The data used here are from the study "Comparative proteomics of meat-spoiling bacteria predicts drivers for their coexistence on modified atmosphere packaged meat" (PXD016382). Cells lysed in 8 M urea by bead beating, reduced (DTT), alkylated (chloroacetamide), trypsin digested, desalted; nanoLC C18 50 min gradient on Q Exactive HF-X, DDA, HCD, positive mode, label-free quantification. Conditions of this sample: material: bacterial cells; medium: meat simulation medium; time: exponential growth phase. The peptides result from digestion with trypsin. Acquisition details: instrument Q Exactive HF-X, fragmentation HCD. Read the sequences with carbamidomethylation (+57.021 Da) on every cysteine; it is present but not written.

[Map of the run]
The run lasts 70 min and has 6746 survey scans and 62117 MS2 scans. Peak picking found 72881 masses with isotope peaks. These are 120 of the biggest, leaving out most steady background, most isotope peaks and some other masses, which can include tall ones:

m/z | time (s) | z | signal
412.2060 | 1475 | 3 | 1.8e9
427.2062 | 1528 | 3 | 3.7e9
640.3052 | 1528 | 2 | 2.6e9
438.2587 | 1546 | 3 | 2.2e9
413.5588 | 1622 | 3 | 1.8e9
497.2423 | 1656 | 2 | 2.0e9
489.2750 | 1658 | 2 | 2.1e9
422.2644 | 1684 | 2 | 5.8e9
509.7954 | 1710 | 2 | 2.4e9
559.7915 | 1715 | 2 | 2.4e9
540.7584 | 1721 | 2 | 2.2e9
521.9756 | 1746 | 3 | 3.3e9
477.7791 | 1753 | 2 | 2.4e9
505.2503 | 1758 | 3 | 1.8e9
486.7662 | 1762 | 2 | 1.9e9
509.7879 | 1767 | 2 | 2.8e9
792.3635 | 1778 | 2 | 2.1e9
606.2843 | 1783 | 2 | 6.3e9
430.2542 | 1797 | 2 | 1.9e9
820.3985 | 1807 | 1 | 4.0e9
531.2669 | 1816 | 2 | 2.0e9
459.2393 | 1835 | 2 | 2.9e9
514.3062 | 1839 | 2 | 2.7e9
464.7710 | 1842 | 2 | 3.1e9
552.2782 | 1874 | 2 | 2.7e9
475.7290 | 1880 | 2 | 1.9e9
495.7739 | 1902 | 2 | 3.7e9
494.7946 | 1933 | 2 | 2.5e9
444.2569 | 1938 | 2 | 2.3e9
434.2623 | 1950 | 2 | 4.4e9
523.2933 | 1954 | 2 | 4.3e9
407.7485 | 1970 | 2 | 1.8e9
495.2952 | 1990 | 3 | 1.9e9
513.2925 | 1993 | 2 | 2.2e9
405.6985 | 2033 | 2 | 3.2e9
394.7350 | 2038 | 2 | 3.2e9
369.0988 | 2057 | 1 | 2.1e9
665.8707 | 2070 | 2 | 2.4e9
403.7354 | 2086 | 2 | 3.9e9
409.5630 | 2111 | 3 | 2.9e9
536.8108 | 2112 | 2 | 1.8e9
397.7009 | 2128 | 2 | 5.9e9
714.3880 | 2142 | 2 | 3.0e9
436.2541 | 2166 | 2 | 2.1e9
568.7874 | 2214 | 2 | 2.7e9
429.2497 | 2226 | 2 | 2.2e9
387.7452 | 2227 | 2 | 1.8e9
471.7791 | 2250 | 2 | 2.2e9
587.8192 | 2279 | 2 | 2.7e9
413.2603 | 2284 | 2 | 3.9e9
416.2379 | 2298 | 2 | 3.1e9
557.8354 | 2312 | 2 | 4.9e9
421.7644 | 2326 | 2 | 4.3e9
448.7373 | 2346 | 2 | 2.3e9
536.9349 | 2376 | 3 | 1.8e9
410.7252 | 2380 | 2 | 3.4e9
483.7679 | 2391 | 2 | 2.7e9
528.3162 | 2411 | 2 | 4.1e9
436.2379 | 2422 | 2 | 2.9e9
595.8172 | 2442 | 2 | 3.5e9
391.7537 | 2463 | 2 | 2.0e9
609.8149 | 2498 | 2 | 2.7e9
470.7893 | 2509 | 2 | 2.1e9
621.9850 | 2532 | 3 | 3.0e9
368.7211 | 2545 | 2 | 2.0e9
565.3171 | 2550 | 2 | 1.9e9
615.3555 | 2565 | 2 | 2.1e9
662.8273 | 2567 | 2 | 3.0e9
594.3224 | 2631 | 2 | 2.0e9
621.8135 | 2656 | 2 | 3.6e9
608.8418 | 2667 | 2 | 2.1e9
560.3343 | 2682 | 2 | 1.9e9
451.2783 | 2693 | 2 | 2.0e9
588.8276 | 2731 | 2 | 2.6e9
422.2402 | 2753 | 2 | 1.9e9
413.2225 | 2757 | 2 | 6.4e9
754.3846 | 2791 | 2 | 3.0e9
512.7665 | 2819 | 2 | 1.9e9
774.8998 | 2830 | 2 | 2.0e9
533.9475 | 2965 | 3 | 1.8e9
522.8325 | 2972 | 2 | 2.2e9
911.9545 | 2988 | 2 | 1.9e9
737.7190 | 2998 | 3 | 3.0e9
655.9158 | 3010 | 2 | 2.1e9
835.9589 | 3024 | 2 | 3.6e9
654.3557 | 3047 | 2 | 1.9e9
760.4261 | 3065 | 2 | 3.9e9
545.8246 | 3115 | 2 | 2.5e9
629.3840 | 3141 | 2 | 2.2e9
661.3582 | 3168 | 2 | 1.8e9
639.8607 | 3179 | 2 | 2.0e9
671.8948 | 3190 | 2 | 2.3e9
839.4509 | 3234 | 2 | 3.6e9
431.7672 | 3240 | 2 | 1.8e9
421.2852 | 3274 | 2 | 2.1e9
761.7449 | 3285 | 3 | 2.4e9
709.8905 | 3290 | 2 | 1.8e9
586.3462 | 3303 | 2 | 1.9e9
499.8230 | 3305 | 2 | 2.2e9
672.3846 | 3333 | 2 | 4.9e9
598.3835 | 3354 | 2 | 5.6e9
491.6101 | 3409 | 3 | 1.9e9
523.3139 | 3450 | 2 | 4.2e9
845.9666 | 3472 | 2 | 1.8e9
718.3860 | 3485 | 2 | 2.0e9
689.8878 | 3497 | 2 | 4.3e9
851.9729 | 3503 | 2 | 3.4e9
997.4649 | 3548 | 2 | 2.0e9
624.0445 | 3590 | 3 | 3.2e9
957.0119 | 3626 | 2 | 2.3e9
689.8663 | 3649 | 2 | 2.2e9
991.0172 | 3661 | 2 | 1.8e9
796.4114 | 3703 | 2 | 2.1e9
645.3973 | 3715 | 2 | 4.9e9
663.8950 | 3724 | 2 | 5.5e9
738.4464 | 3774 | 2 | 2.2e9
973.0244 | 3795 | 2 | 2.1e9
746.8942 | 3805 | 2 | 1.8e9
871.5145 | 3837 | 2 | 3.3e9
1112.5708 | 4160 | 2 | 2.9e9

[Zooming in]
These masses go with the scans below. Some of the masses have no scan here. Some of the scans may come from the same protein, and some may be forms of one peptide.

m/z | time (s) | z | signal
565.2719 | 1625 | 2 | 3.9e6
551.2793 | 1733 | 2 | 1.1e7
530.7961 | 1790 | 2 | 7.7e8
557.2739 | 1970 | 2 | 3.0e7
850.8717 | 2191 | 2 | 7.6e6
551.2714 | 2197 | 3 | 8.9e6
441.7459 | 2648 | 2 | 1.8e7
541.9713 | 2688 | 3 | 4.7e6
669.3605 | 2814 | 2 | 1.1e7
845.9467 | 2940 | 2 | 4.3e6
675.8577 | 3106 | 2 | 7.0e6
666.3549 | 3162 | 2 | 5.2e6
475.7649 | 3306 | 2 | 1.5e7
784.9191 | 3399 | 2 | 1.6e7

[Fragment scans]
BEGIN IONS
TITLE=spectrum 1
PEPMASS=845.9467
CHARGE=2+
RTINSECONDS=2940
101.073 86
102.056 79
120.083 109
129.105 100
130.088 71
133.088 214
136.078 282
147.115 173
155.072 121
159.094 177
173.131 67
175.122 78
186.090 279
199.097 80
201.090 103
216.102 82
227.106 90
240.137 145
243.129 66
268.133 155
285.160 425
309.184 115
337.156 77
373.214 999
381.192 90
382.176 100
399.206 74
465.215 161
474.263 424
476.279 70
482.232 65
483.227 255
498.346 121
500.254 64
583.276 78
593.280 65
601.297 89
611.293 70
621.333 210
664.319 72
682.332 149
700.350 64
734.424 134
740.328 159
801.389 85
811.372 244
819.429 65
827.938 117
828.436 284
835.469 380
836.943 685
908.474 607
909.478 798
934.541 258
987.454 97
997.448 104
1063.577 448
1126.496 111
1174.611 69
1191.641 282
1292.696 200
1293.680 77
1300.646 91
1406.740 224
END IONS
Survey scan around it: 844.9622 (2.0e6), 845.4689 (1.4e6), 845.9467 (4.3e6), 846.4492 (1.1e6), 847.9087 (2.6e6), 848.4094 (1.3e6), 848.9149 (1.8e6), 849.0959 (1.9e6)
Interpreted peaks: 147.115 y1 +K, 373.214 y3 +PE, 474.263 y4 +T, 621.333 y5 +F, 734.424 y6 +L, 835.469 y7 +T, 934.541 y8 +V, 1063.577 y9 +E, 1191.641 y10 +Q, 1292.696 y11 +T, 1406.740 y12 +N, 186.090 b2 +QG, 285.160 b3 +V, 399.206 b4 +N, 500.254 b5 +T, 129.105 y1-H2O, 130.088 y1-NH3, 1174.611 y10-NH3, 268.133 b3-NH3, 381.192 b4-H2O, 382.176 b4-NH3, 483.227 b5-NH3, 611.293 b6-NH3, 740.328 b7-NH3, 101.073 a1, 836.943 parent-H2O 2+, 216.102 internal-NT, 227.106 internal-PE, 102.056 imm. E, 120.083 imm. F
Best match: QGVNTQEVTLFTPEK
Match confidence: very strong, 99%

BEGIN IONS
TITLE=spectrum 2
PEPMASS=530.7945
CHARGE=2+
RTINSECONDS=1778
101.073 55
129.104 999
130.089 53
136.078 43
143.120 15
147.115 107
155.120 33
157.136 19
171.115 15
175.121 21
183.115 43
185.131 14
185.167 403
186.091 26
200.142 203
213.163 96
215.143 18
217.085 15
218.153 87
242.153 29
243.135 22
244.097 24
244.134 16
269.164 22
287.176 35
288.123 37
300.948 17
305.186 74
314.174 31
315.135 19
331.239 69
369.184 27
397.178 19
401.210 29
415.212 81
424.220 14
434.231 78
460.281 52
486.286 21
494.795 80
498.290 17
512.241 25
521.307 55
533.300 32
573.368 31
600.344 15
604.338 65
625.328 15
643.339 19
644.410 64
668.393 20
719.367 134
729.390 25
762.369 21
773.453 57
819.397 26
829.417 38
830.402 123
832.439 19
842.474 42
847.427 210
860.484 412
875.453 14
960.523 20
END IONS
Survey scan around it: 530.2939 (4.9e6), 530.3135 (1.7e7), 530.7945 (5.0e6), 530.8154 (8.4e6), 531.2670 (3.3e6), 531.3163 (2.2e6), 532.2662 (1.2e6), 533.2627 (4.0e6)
Interpreted peaks: 147.115 y1 +K, 305.186 y3 +GT, 434.231 y4 +E, 533.300 y5 +V, 604.338 y6 +A, 719.367 y7 +D, 847.427 y8 +Q, 424.220 y8 2+, 213.163 b2 +VI, 129.104 y1-H2O, 130.089 y1-NH3, 287.176 y3-H2O, 829.417 y8-H2O, 830.402 y8-NH3, 415.212 y8-H2O 2+, 185.167 a2, 288.123 internal-EGT, 315.135 internal-QDA, 101.073 imm. Q
Best match: VIQDAVEGTK at M+1
Match confidence: strong, 90%

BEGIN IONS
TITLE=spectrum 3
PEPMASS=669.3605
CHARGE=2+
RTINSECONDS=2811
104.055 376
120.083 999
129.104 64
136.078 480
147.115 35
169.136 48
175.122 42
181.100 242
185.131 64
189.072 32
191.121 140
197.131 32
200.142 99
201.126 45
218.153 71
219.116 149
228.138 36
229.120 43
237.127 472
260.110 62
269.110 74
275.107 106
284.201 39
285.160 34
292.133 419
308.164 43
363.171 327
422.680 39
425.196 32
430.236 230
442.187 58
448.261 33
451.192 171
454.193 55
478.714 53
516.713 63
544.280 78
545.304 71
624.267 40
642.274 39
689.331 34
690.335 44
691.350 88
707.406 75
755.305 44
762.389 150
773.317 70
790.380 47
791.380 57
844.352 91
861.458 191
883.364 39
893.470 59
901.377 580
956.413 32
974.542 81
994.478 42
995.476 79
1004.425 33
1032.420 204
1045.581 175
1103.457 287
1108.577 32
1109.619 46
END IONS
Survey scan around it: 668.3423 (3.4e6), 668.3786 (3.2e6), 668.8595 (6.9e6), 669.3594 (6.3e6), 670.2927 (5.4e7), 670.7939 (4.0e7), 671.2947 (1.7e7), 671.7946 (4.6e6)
Interpreted peaks: 147.115 y1 +K, 218.153 y2 +A, 430.236 y4 +PD, 544.280 y5 +N, 691.350 y6 +F, 762.389 y7 +A, 861.458 y8 +V, 974.542 y9 +I, 1045.581 y10 +A, 292.133 b2 +YQ, 363.171 b3 +A, 129.104 y1-H2O, 200.142 y2-H2O, 201.126 y2-NH3, 275.107 b2-NH3, 185.131 internal-AI, 191.121 internal-AF-CO, 219.116 internal-AF, 284.201 internal-AIV, 120.083 imm. F, 136.078 imm. Y
Best match: YQAIVAFNPDAK at M+1
Match confidence: very strong, 99%

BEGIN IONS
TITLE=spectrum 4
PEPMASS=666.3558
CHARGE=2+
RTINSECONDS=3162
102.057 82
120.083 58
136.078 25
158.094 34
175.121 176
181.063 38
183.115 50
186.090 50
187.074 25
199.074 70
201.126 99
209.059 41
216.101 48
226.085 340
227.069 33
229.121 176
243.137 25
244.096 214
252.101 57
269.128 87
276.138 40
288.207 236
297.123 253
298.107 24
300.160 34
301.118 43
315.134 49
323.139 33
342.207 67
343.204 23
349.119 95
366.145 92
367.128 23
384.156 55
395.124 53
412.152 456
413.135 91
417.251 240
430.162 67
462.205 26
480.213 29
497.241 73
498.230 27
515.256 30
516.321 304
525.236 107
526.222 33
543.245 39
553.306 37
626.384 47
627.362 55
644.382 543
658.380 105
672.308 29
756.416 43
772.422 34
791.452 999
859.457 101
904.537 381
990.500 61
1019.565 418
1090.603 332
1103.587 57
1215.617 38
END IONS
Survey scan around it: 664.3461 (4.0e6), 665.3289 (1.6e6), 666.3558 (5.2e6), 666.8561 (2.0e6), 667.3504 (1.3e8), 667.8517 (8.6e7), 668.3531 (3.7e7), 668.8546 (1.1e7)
Interpreted peaks: 175.121 y1 +R, 658.380 y6, 772.422 y7 +N, 859.457 y8 +S, 990.500 y9 +M, 1103.587 y10 +L, 229.121 b2 +VE, 342.207 b3 +L, 158.094 y1-NH3, 201.126 a2, 102.057 imm. E
Best match: VELMSNPAALMR
Match confidence: strong, 85%

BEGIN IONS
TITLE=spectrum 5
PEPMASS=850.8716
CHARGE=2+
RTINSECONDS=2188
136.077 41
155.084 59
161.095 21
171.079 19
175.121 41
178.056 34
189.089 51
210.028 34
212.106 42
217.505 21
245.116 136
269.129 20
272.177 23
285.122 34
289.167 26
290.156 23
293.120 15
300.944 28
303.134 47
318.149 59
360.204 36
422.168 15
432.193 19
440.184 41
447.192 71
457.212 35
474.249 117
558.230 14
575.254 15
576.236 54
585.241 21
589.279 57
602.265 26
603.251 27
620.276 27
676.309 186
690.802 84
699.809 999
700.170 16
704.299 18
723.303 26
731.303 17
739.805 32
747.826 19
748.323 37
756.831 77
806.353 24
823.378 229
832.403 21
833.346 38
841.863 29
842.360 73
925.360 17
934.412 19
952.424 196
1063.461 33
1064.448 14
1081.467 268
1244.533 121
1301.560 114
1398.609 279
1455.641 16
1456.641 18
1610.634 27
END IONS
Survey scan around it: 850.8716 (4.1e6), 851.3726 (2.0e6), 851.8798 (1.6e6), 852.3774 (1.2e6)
Interpreted peaks: 175.121 y1 +R, 289.167 y2 +N, 360.204 y3 +A, 474.249 y4 +N, 589.279 y5 +D, 676.309 y6 +S, 823.378 y7 +F, 952.424 y8 +E, 1081.467 y9 +E, 1244.533 y10 +Y, 1301.560 y11 +G, 1398.609 y12 +P, 699.809 y12 2+, 756.831 y13 2+ +N, 189.089 b2 +TS, 303.134 b3 +N, 457.212 b5 +PG, 620.276 b6 +Y, 806.353 y7-NH3, 934.412 y8-H2O, 1063.461 y9-H2O, 1064.448 y9-NH3, 690.802 y12-H2O 2+, 747.826 y13-H2O 2+, 748.323 y13-NH3 2+, 171.079 b2-H2O, 285.122 b3-H2O, 440.184 b5-NH3, 602.265 b6-H2O, 603.251 b6-NH3, 731.303 b7-H2O, 161.095 a2, 841.863 parent-H2O 2+, 842.360 parent-NH3 2+, 155.084 internal-PG, 212.106 internal-NP, 269.129 internal-NPG, 318.149 internal-PGY, 432.193 internal-NPGY, 447.192 internal-PGYE, 576.236 internal-PGYEE, 723.303 internal-PGYEEF, 136.077 imm. Y
Best match: TSNPGYEEFSDNANR
Match confidence: very strong, 99%

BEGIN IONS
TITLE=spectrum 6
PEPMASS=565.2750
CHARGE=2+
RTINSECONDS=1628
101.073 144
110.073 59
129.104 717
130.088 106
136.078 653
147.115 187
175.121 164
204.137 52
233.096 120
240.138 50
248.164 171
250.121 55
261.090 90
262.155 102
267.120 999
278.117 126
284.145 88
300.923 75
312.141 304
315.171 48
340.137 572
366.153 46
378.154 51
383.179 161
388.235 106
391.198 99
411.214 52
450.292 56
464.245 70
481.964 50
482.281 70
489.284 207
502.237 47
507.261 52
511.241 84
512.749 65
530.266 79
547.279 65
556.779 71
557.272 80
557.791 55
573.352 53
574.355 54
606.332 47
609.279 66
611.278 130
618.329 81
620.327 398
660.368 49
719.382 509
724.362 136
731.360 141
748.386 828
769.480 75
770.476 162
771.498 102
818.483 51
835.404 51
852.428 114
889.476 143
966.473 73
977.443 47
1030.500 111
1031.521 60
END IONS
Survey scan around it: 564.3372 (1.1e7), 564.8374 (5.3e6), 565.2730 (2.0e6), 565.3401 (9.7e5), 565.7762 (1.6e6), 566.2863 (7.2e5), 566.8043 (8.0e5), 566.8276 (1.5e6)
Interpreted peaks: 147.115 y1 +K, 248.164 y2 +T, 464.245 y4 +TD, 611.278 y5 +M(+15.99), 724.362 y6 +L, 852.428 y7 +Q, 966.473 y8 +N, 278.117 b2 +YN, 129.104 y1-H2O, 130.088 y1-NH3, 547.279 y5-CH4SO, 660.368 y6-CH4SO, 835.404 y7-NH3, 261.090 b2-NH3, 502.237 b4-NH3, 250.121 a2, 101.073 imm. Q, 136.078 imm. Y
Best match: YNQLM(+15.99)TDTK
Match confidence: strong, 90%

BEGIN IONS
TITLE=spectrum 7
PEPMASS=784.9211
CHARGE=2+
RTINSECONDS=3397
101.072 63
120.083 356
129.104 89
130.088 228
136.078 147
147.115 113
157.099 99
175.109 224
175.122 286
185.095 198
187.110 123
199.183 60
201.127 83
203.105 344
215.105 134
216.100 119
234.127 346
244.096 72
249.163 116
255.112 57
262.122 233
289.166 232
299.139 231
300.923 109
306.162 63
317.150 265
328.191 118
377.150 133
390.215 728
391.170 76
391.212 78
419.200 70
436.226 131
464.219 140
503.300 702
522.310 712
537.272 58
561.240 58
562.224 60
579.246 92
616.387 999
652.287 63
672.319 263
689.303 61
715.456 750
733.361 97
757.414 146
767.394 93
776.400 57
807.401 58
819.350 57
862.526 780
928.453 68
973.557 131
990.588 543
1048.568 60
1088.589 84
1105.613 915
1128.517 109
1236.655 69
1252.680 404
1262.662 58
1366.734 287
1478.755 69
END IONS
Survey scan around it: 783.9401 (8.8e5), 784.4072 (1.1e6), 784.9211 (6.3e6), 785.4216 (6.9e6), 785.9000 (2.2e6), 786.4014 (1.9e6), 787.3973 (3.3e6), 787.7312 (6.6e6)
Interpreted peaks: 175.122 y1 +R, 289.166 y2 +N, 390.215 y3 +T, 503.300 y4 +L, 616.387 y5 +L, 715.456 y6 +V, 862.526 y7 +F, 990.588 y8 +Q, 1105.613 y9 +D, 1252.680 y10 +F, 1366.734 y11 +N, 203.105 b2 +TT, 317.150 b3 +N, 464.219 b4 +F, 579.246 b5 +D, 973.557 y8-NH3, 1088.589 y9-NH3, 185.095 b2-H2O, 299.139 b3-H2O, 561.240 b5-H2O, 562.224 b5-NH3, 689.303 b6-H2O, 1262.662 b11-H2O, 175.109 a2, 436.226 a4, 776.400 parent-NH3 2+, 216.100 internal-TN, 234.127 internal-NF-CO, 244.096 internal-DQ, 262.122 internal-NF, 377.150 internal-NFD, 101.072 imm. Q, 120.083 imm. F
Best match: TTNFDQFVLLTNR
Match confidence: very strong, 99%

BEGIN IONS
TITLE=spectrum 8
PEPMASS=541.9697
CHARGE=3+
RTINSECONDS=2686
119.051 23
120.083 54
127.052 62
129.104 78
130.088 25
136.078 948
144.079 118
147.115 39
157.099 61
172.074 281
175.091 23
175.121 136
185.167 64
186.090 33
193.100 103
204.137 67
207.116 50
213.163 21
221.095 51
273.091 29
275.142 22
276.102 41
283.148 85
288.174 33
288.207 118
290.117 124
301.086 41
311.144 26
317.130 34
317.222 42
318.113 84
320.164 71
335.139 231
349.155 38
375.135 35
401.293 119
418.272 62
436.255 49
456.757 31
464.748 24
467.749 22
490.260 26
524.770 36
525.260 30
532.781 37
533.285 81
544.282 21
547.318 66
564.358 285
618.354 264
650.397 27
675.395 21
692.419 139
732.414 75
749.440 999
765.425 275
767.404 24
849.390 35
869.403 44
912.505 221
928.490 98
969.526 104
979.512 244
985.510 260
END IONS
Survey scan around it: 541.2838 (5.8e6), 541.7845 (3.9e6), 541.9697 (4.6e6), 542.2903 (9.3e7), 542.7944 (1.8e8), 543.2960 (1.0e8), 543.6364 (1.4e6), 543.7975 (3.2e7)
Interpreted peaks: 147.115 y1 +K, 650.397 y5, 544.282 b9 2+, 130.088 y1-NH3, 136.078 imm. Y
Best match: KEPLYNTQLLNYK
Match confidence: weak, 50%

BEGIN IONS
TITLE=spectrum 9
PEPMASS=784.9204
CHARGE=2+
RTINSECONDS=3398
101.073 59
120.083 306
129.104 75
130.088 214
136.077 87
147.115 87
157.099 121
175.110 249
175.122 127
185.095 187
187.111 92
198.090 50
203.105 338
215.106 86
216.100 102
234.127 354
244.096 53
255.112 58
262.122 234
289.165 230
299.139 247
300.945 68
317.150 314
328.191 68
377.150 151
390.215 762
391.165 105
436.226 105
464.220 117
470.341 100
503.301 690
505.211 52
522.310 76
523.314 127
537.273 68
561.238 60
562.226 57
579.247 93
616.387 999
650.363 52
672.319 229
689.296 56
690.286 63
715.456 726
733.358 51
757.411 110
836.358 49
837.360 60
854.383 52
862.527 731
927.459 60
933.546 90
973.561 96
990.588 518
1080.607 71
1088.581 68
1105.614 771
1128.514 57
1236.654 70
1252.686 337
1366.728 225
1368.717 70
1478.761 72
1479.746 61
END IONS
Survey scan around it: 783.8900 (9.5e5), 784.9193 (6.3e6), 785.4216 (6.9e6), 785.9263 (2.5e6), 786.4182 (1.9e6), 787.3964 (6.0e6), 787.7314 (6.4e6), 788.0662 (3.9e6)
Same precursor as scan 7 and at about the same time. Shared peaks include scan 7's y4, y5, y6, y7, y8, y9, y10 and y11.
Interpreted peaks: 175.122 y1 +R, 289.165 y2 +N, 390.215 y3 +T, 503.301 y4 +L, 616.387 y5 +L, 715.456 y6 +V, 862.527 y7 +F, 990.588 y8 +Q, 1105.614 y9 +D, 1252.686 y10 +F, 1366.728 y11 +N, 203.105 b2 +TT, 317.150 b3 +N, 464.220 b4 +F, 579.247 b5 +D, 854.383 b7 +QF, 973.561 y8-NH3, 1088.581 y9-NH3, 185.095 b2-H2O, 299.139 b3-H2O, 561.238 b5-H2O, 562.226 b5-NH3, 689.296 b6-H2O, 690.286 b6-NH3, 837.360 b7-NH3, 175.110 a2, 436.226 a4, 198.090 internal-TN-H2O, 216.100 internal-TN, 234.127 internal-NF-CO, 244.096 internal-DQ, 262.122 internal-NF, 377.150 internal-NFD, 391.165 internal-FDQ, 505.211 internal-NFDQ, 101.073 imm. Q, 120.083 imm. F
Best match: TTNFDQFVLLTNR
Match confidence: very strong, 99%

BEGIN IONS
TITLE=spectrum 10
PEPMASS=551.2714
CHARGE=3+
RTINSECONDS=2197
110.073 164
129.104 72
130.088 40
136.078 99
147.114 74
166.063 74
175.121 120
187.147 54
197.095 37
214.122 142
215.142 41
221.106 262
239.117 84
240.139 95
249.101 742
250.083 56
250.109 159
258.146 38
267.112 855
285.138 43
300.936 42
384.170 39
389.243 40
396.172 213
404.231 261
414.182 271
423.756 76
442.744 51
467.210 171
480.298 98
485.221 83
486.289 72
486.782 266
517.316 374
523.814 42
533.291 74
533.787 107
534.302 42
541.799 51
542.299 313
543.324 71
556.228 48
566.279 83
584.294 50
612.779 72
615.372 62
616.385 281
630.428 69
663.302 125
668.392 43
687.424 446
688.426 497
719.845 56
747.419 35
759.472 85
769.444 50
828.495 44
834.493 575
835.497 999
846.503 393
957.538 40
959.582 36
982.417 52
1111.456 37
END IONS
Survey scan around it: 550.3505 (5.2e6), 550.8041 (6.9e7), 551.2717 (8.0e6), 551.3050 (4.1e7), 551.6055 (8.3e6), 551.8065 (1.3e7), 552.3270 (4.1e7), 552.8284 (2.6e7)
Interpreted peaks: 175.121 y1 +R, 982.417 y7, 1111.456 y8 +E, 556.228 y8 2+, 612.779 y9 2+ +L, 663.302 y10 2+ +T, 719.845 y11 2+ +I, 214.122 b2 +VN, 197.095 b2-NH3
Best match: VNITLECTECKER
Match confidence: strong, 90%

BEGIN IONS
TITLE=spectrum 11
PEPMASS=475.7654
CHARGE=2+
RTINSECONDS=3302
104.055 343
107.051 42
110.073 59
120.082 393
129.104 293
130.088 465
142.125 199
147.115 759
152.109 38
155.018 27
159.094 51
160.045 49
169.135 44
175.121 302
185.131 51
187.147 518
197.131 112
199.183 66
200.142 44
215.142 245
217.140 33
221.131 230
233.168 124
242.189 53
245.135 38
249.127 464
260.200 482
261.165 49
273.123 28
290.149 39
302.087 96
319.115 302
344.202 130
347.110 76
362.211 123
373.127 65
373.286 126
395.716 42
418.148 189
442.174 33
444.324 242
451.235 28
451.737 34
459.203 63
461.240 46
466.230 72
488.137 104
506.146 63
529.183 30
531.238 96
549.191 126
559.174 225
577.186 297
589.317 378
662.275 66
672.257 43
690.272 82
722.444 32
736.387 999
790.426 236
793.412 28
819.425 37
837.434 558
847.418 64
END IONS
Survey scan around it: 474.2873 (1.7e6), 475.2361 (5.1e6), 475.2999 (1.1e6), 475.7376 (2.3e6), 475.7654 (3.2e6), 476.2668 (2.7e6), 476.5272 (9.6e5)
Interpreted peaks: 175.121 y1 +R, 290.149 y2 +D, 589.317 y4 +LW, 736.387 y5 +F, 837.434 y6 +T, 215.142 b2 +IT, 362.211 b3 +F, 273.123 y2-NH3, 459.203 y3-NH3, 819.425 y6-H2O, 197.131 b2-H2O, 344.202 b3-H2O, 187.147 a2, 120.082 imm. F, 159.094 imm. W
Best match: ITFLWDR
Match confidence: very strong, 98%

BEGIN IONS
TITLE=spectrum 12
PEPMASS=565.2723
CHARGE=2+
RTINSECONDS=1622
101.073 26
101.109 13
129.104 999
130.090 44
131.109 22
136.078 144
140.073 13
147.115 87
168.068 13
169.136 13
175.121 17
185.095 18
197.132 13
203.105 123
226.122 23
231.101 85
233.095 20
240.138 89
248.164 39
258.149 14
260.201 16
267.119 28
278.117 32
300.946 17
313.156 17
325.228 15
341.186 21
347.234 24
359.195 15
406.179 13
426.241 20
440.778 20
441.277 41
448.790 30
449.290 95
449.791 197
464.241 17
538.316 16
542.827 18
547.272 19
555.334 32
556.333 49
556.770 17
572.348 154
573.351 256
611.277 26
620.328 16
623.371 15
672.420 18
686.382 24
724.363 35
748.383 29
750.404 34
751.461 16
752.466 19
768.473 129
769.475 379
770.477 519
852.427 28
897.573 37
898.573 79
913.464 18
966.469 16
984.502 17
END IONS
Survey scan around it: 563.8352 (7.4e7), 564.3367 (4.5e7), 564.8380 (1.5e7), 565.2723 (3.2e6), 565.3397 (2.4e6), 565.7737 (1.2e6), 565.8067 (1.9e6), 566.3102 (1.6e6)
The same precursor as scan 6 and at about the same time. Shared peaks include that scan's b2, y1, y2, y4, y5, y6, y7 and y8.
Interpreted peaks: 147.115 y1 +K, 248.164 y2 +T, 464.241 y4 +TD, 611.277 y5 +M(+15.99), 724.363 y6 +L, 852.427 y7 +Q, 966.469 y8 +N, 278.117 b2 +YN, 406.179 b3 +Q, 129.104 y1-H2O, 130.090 y1-NH3, 101.073 imm. Q, 101.109 imm. K, 136.078 imm. Y
Best match: YNQLM(+15.99)TDTK
Match confidence: strong, 90%
Looks chimeric with: TEKPVPQSLK (2+), giving 231.101 b2, 260.201 y2, 347.234 y3, 359.195 b3, 572.348 y5, 768.473 y7

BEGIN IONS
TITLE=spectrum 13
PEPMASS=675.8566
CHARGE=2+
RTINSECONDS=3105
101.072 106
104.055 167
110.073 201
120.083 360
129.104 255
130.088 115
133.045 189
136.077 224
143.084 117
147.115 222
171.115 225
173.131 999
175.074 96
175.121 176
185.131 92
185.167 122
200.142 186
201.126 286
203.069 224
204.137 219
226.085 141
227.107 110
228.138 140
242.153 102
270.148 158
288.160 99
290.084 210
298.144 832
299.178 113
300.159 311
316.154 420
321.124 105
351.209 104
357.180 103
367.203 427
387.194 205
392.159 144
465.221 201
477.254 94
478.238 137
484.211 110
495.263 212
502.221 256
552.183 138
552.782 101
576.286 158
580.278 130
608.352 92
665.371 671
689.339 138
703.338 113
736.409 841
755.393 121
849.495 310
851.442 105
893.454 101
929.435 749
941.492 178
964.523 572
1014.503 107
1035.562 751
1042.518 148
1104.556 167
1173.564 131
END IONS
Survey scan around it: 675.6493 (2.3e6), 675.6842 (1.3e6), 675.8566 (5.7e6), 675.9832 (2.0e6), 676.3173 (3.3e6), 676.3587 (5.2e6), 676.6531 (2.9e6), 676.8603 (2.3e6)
Interpreted peaks: 147.115 y1 +K, 204.137 y2 +G, 367.203 y3 +Y, 495.263 y4 +Q, 608.352 y5 +L, 665.371 y6 +G, 736.409 y7 +A, 849.495 y8 +I, 964.523 y9 +D, 1035.562 y10 +A, 203.069 b2 +DS, 316.154 b3 +I, 387.194 b4 +A, 502.221 b5 +D, 129.104 y1-H2O, 130.088 y1-NH3, 477.254 y4-H2O, 478.238 y4-NH3, 298.144 b3-H2O, 484.211 b5-H2O, 175.074 a2, 288.160 a3, 171.115 internal-GL, 173.131 internal-SI-CO, 185.131 internal-IA, 201.126 internal-SI, 242.153 internal-LQ, 299.178 internal-GLQ, 300.159 internal-IAD, 357.180 internal-DIAG, 101.072 imm. Q, 136.077 imm. Y
Best match: DSIADIAGLQYGK
Match confidence: very strong, 99%

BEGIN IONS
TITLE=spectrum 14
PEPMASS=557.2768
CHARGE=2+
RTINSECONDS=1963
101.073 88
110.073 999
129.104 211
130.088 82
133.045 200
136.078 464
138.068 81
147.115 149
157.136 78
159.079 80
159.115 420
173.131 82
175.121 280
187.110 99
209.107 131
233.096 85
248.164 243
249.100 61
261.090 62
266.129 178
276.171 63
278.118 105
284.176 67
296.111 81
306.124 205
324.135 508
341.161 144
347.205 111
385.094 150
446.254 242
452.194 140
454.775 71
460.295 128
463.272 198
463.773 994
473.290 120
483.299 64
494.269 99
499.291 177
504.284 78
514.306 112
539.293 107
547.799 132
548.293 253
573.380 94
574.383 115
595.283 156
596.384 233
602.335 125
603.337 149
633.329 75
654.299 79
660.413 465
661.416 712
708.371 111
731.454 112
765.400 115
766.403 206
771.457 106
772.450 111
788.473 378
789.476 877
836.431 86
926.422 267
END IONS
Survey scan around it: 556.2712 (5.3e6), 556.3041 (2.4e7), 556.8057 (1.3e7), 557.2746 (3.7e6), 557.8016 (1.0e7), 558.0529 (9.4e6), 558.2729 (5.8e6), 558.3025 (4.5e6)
Relative to scan 12, this peptide measures about 15.99 Da lighter. Shared peaks include scan 12's b2, y1 and y2. Moved by the same mass: scan 12's y5 to 595.283, y6 to 708.371, y7 to 836.431.
Interpreted peaks: 147.115 y1 +K, 248.164 y2 +T, 595.283 y5 +MTD, 708.371 y6 +L, 836.431 y7 +Q, 278.118 b2 +YN, 129.104 y1-H2O, 130.088 y1-NH3, 261.090 b2-NH3, 101.073 imm. Q, 136.078 imm. Y
Best match: YNQLMTDTK
Match confidence: strong, 90%
Looks chimeric with: DAHQSLLATR (2+), giving 175.121 y1, 276.171 y2, 324.135 b3, 452.194 b4, 460.295 y4, 573.380 y5, 660.413 y6, 765.400 b7, 788.473 y7

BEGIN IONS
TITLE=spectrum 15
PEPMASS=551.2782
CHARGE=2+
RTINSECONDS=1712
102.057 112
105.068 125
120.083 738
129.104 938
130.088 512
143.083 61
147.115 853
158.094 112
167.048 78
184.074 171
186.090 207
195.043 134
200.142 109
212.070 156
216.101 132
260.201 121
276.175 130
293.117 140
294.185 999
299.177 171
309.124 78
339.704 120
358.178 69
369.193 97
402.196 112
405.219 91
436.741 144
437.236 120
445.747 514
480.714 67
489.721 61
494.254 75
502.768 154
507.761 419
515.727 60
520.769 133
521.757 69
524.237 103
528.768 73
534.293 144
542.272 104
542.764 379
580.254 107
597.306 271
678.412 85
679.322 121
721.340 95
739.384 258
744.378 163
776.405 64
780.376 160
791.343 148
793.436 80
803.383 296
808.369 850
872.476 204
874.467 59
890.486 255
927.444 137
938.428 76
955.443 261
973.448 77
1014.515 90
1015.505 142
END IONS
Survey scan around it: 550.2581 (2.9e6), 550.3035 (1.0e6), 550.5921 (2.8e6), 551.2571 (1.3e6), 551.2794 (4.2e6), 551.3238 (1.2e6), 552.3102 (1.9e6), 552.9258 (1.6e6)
Interpreted peaks: 147.115 y1 +K, 294.185 y2 +F, 339.704 y5 2+ +RVE, 793.436 y6 +D, 890.486 y7 +P, 445.747 y7 2+, 494.254 y8 2+ +N(-17.03), 212.070 b2 +NN(-17.03), 309.124 b3 +P, 580.254 b5 +DR, 679.322 b6 +V, 808.369 b7 +E, 955.443 b8 +F, 129.104 y1-H2O, 130.088 y1-NH3, 276.175 y2-H2O, 405.219 y3-H2O, 776.405 y6-NH3, 872.476 y7-H2O, 436.741 y7-H2O 2+, 437.236 y7-NH3 2+, 195.043 b2-NH3, 791.343 b7-NH3, 184.074 a2, 780.376 a7, 927.444 a8, 542.272 parent-H2O 2+, 542.764 parent-NH3 2+, 369.193 internal-PDR, 597.306 internal-PDRVE, 744.378 internal-PDRVEF, 102.057 imm. E, 120.083 imm. F
Best match: NN(-17.03)PDRVEFK
Match confidence: weak, 40%
Could also be: N(-17.03)NPDRVEFK, very weak, 35%
Same sequence; the site is what is uncertain.

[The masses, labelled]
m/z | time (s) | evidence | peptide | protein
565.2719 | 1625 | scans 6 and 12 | YNQLM(+15.99)TDTK | ABC transporter permease (A0A7Z8G6W0)
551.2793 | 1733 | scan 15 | NN(-17.03)PDRVEFK (only a guess) | rpmG, if the peptide is right
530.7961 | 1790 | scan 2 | VIQDAVEGTK at M+1 | dhaL
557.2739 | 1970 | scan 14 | YNQLMTDTK | ABC transporter permease (A0A7Z8G6W0)
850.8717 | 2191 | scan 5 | TSNPGYEEFSDNANR | ABC transporter permease (A0A7Z8G6W0)
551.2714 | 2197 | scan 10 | VNITLECTECKER | rpmG
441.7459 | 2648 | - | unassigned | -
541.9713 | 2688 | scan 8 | KEPLYNTQLLNYK (only a guess) | ABC transporter permease (A0A7Z8G6W0), if the peptide is right
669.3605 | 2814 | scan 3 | YQAIVAFNPDAK at M+1 | ABC transporter permease (A0A7Z8G6W0)
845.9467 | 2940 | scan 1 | QGVNTQEVTLFTPEK | ABC transporter permease (A0A7Z8G6W0)
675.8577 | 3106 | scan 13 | DSIADIAGLQYGK | ABC transporter permease (A0A7Z8G6W0)
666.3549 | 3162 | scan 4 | VELMSNPAALMR | ABC transporter permease (A0A7Z8G6W0)
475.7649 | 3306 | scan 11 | ITFLWDR | ABC transporter permease (A0A7Z8G6W0)
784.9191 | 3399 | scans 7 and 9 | TTNFDQFVLLTNR | ABC transporter permease (A0A7Z8G6W0)

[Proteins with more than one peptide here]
- Scans 1, 3, 4, 5, 6, 7, 9, 11, 12, 13 and 14: 8 peptides of ABC transporter permease (CKN69_01445, A0A7Z8G6W0). These scans cover residues 552-566, 688-699, 714-720, 761-773, 777-788, 795-803 and 821-848 of its 1101 residues. Scan 8 may belong here too.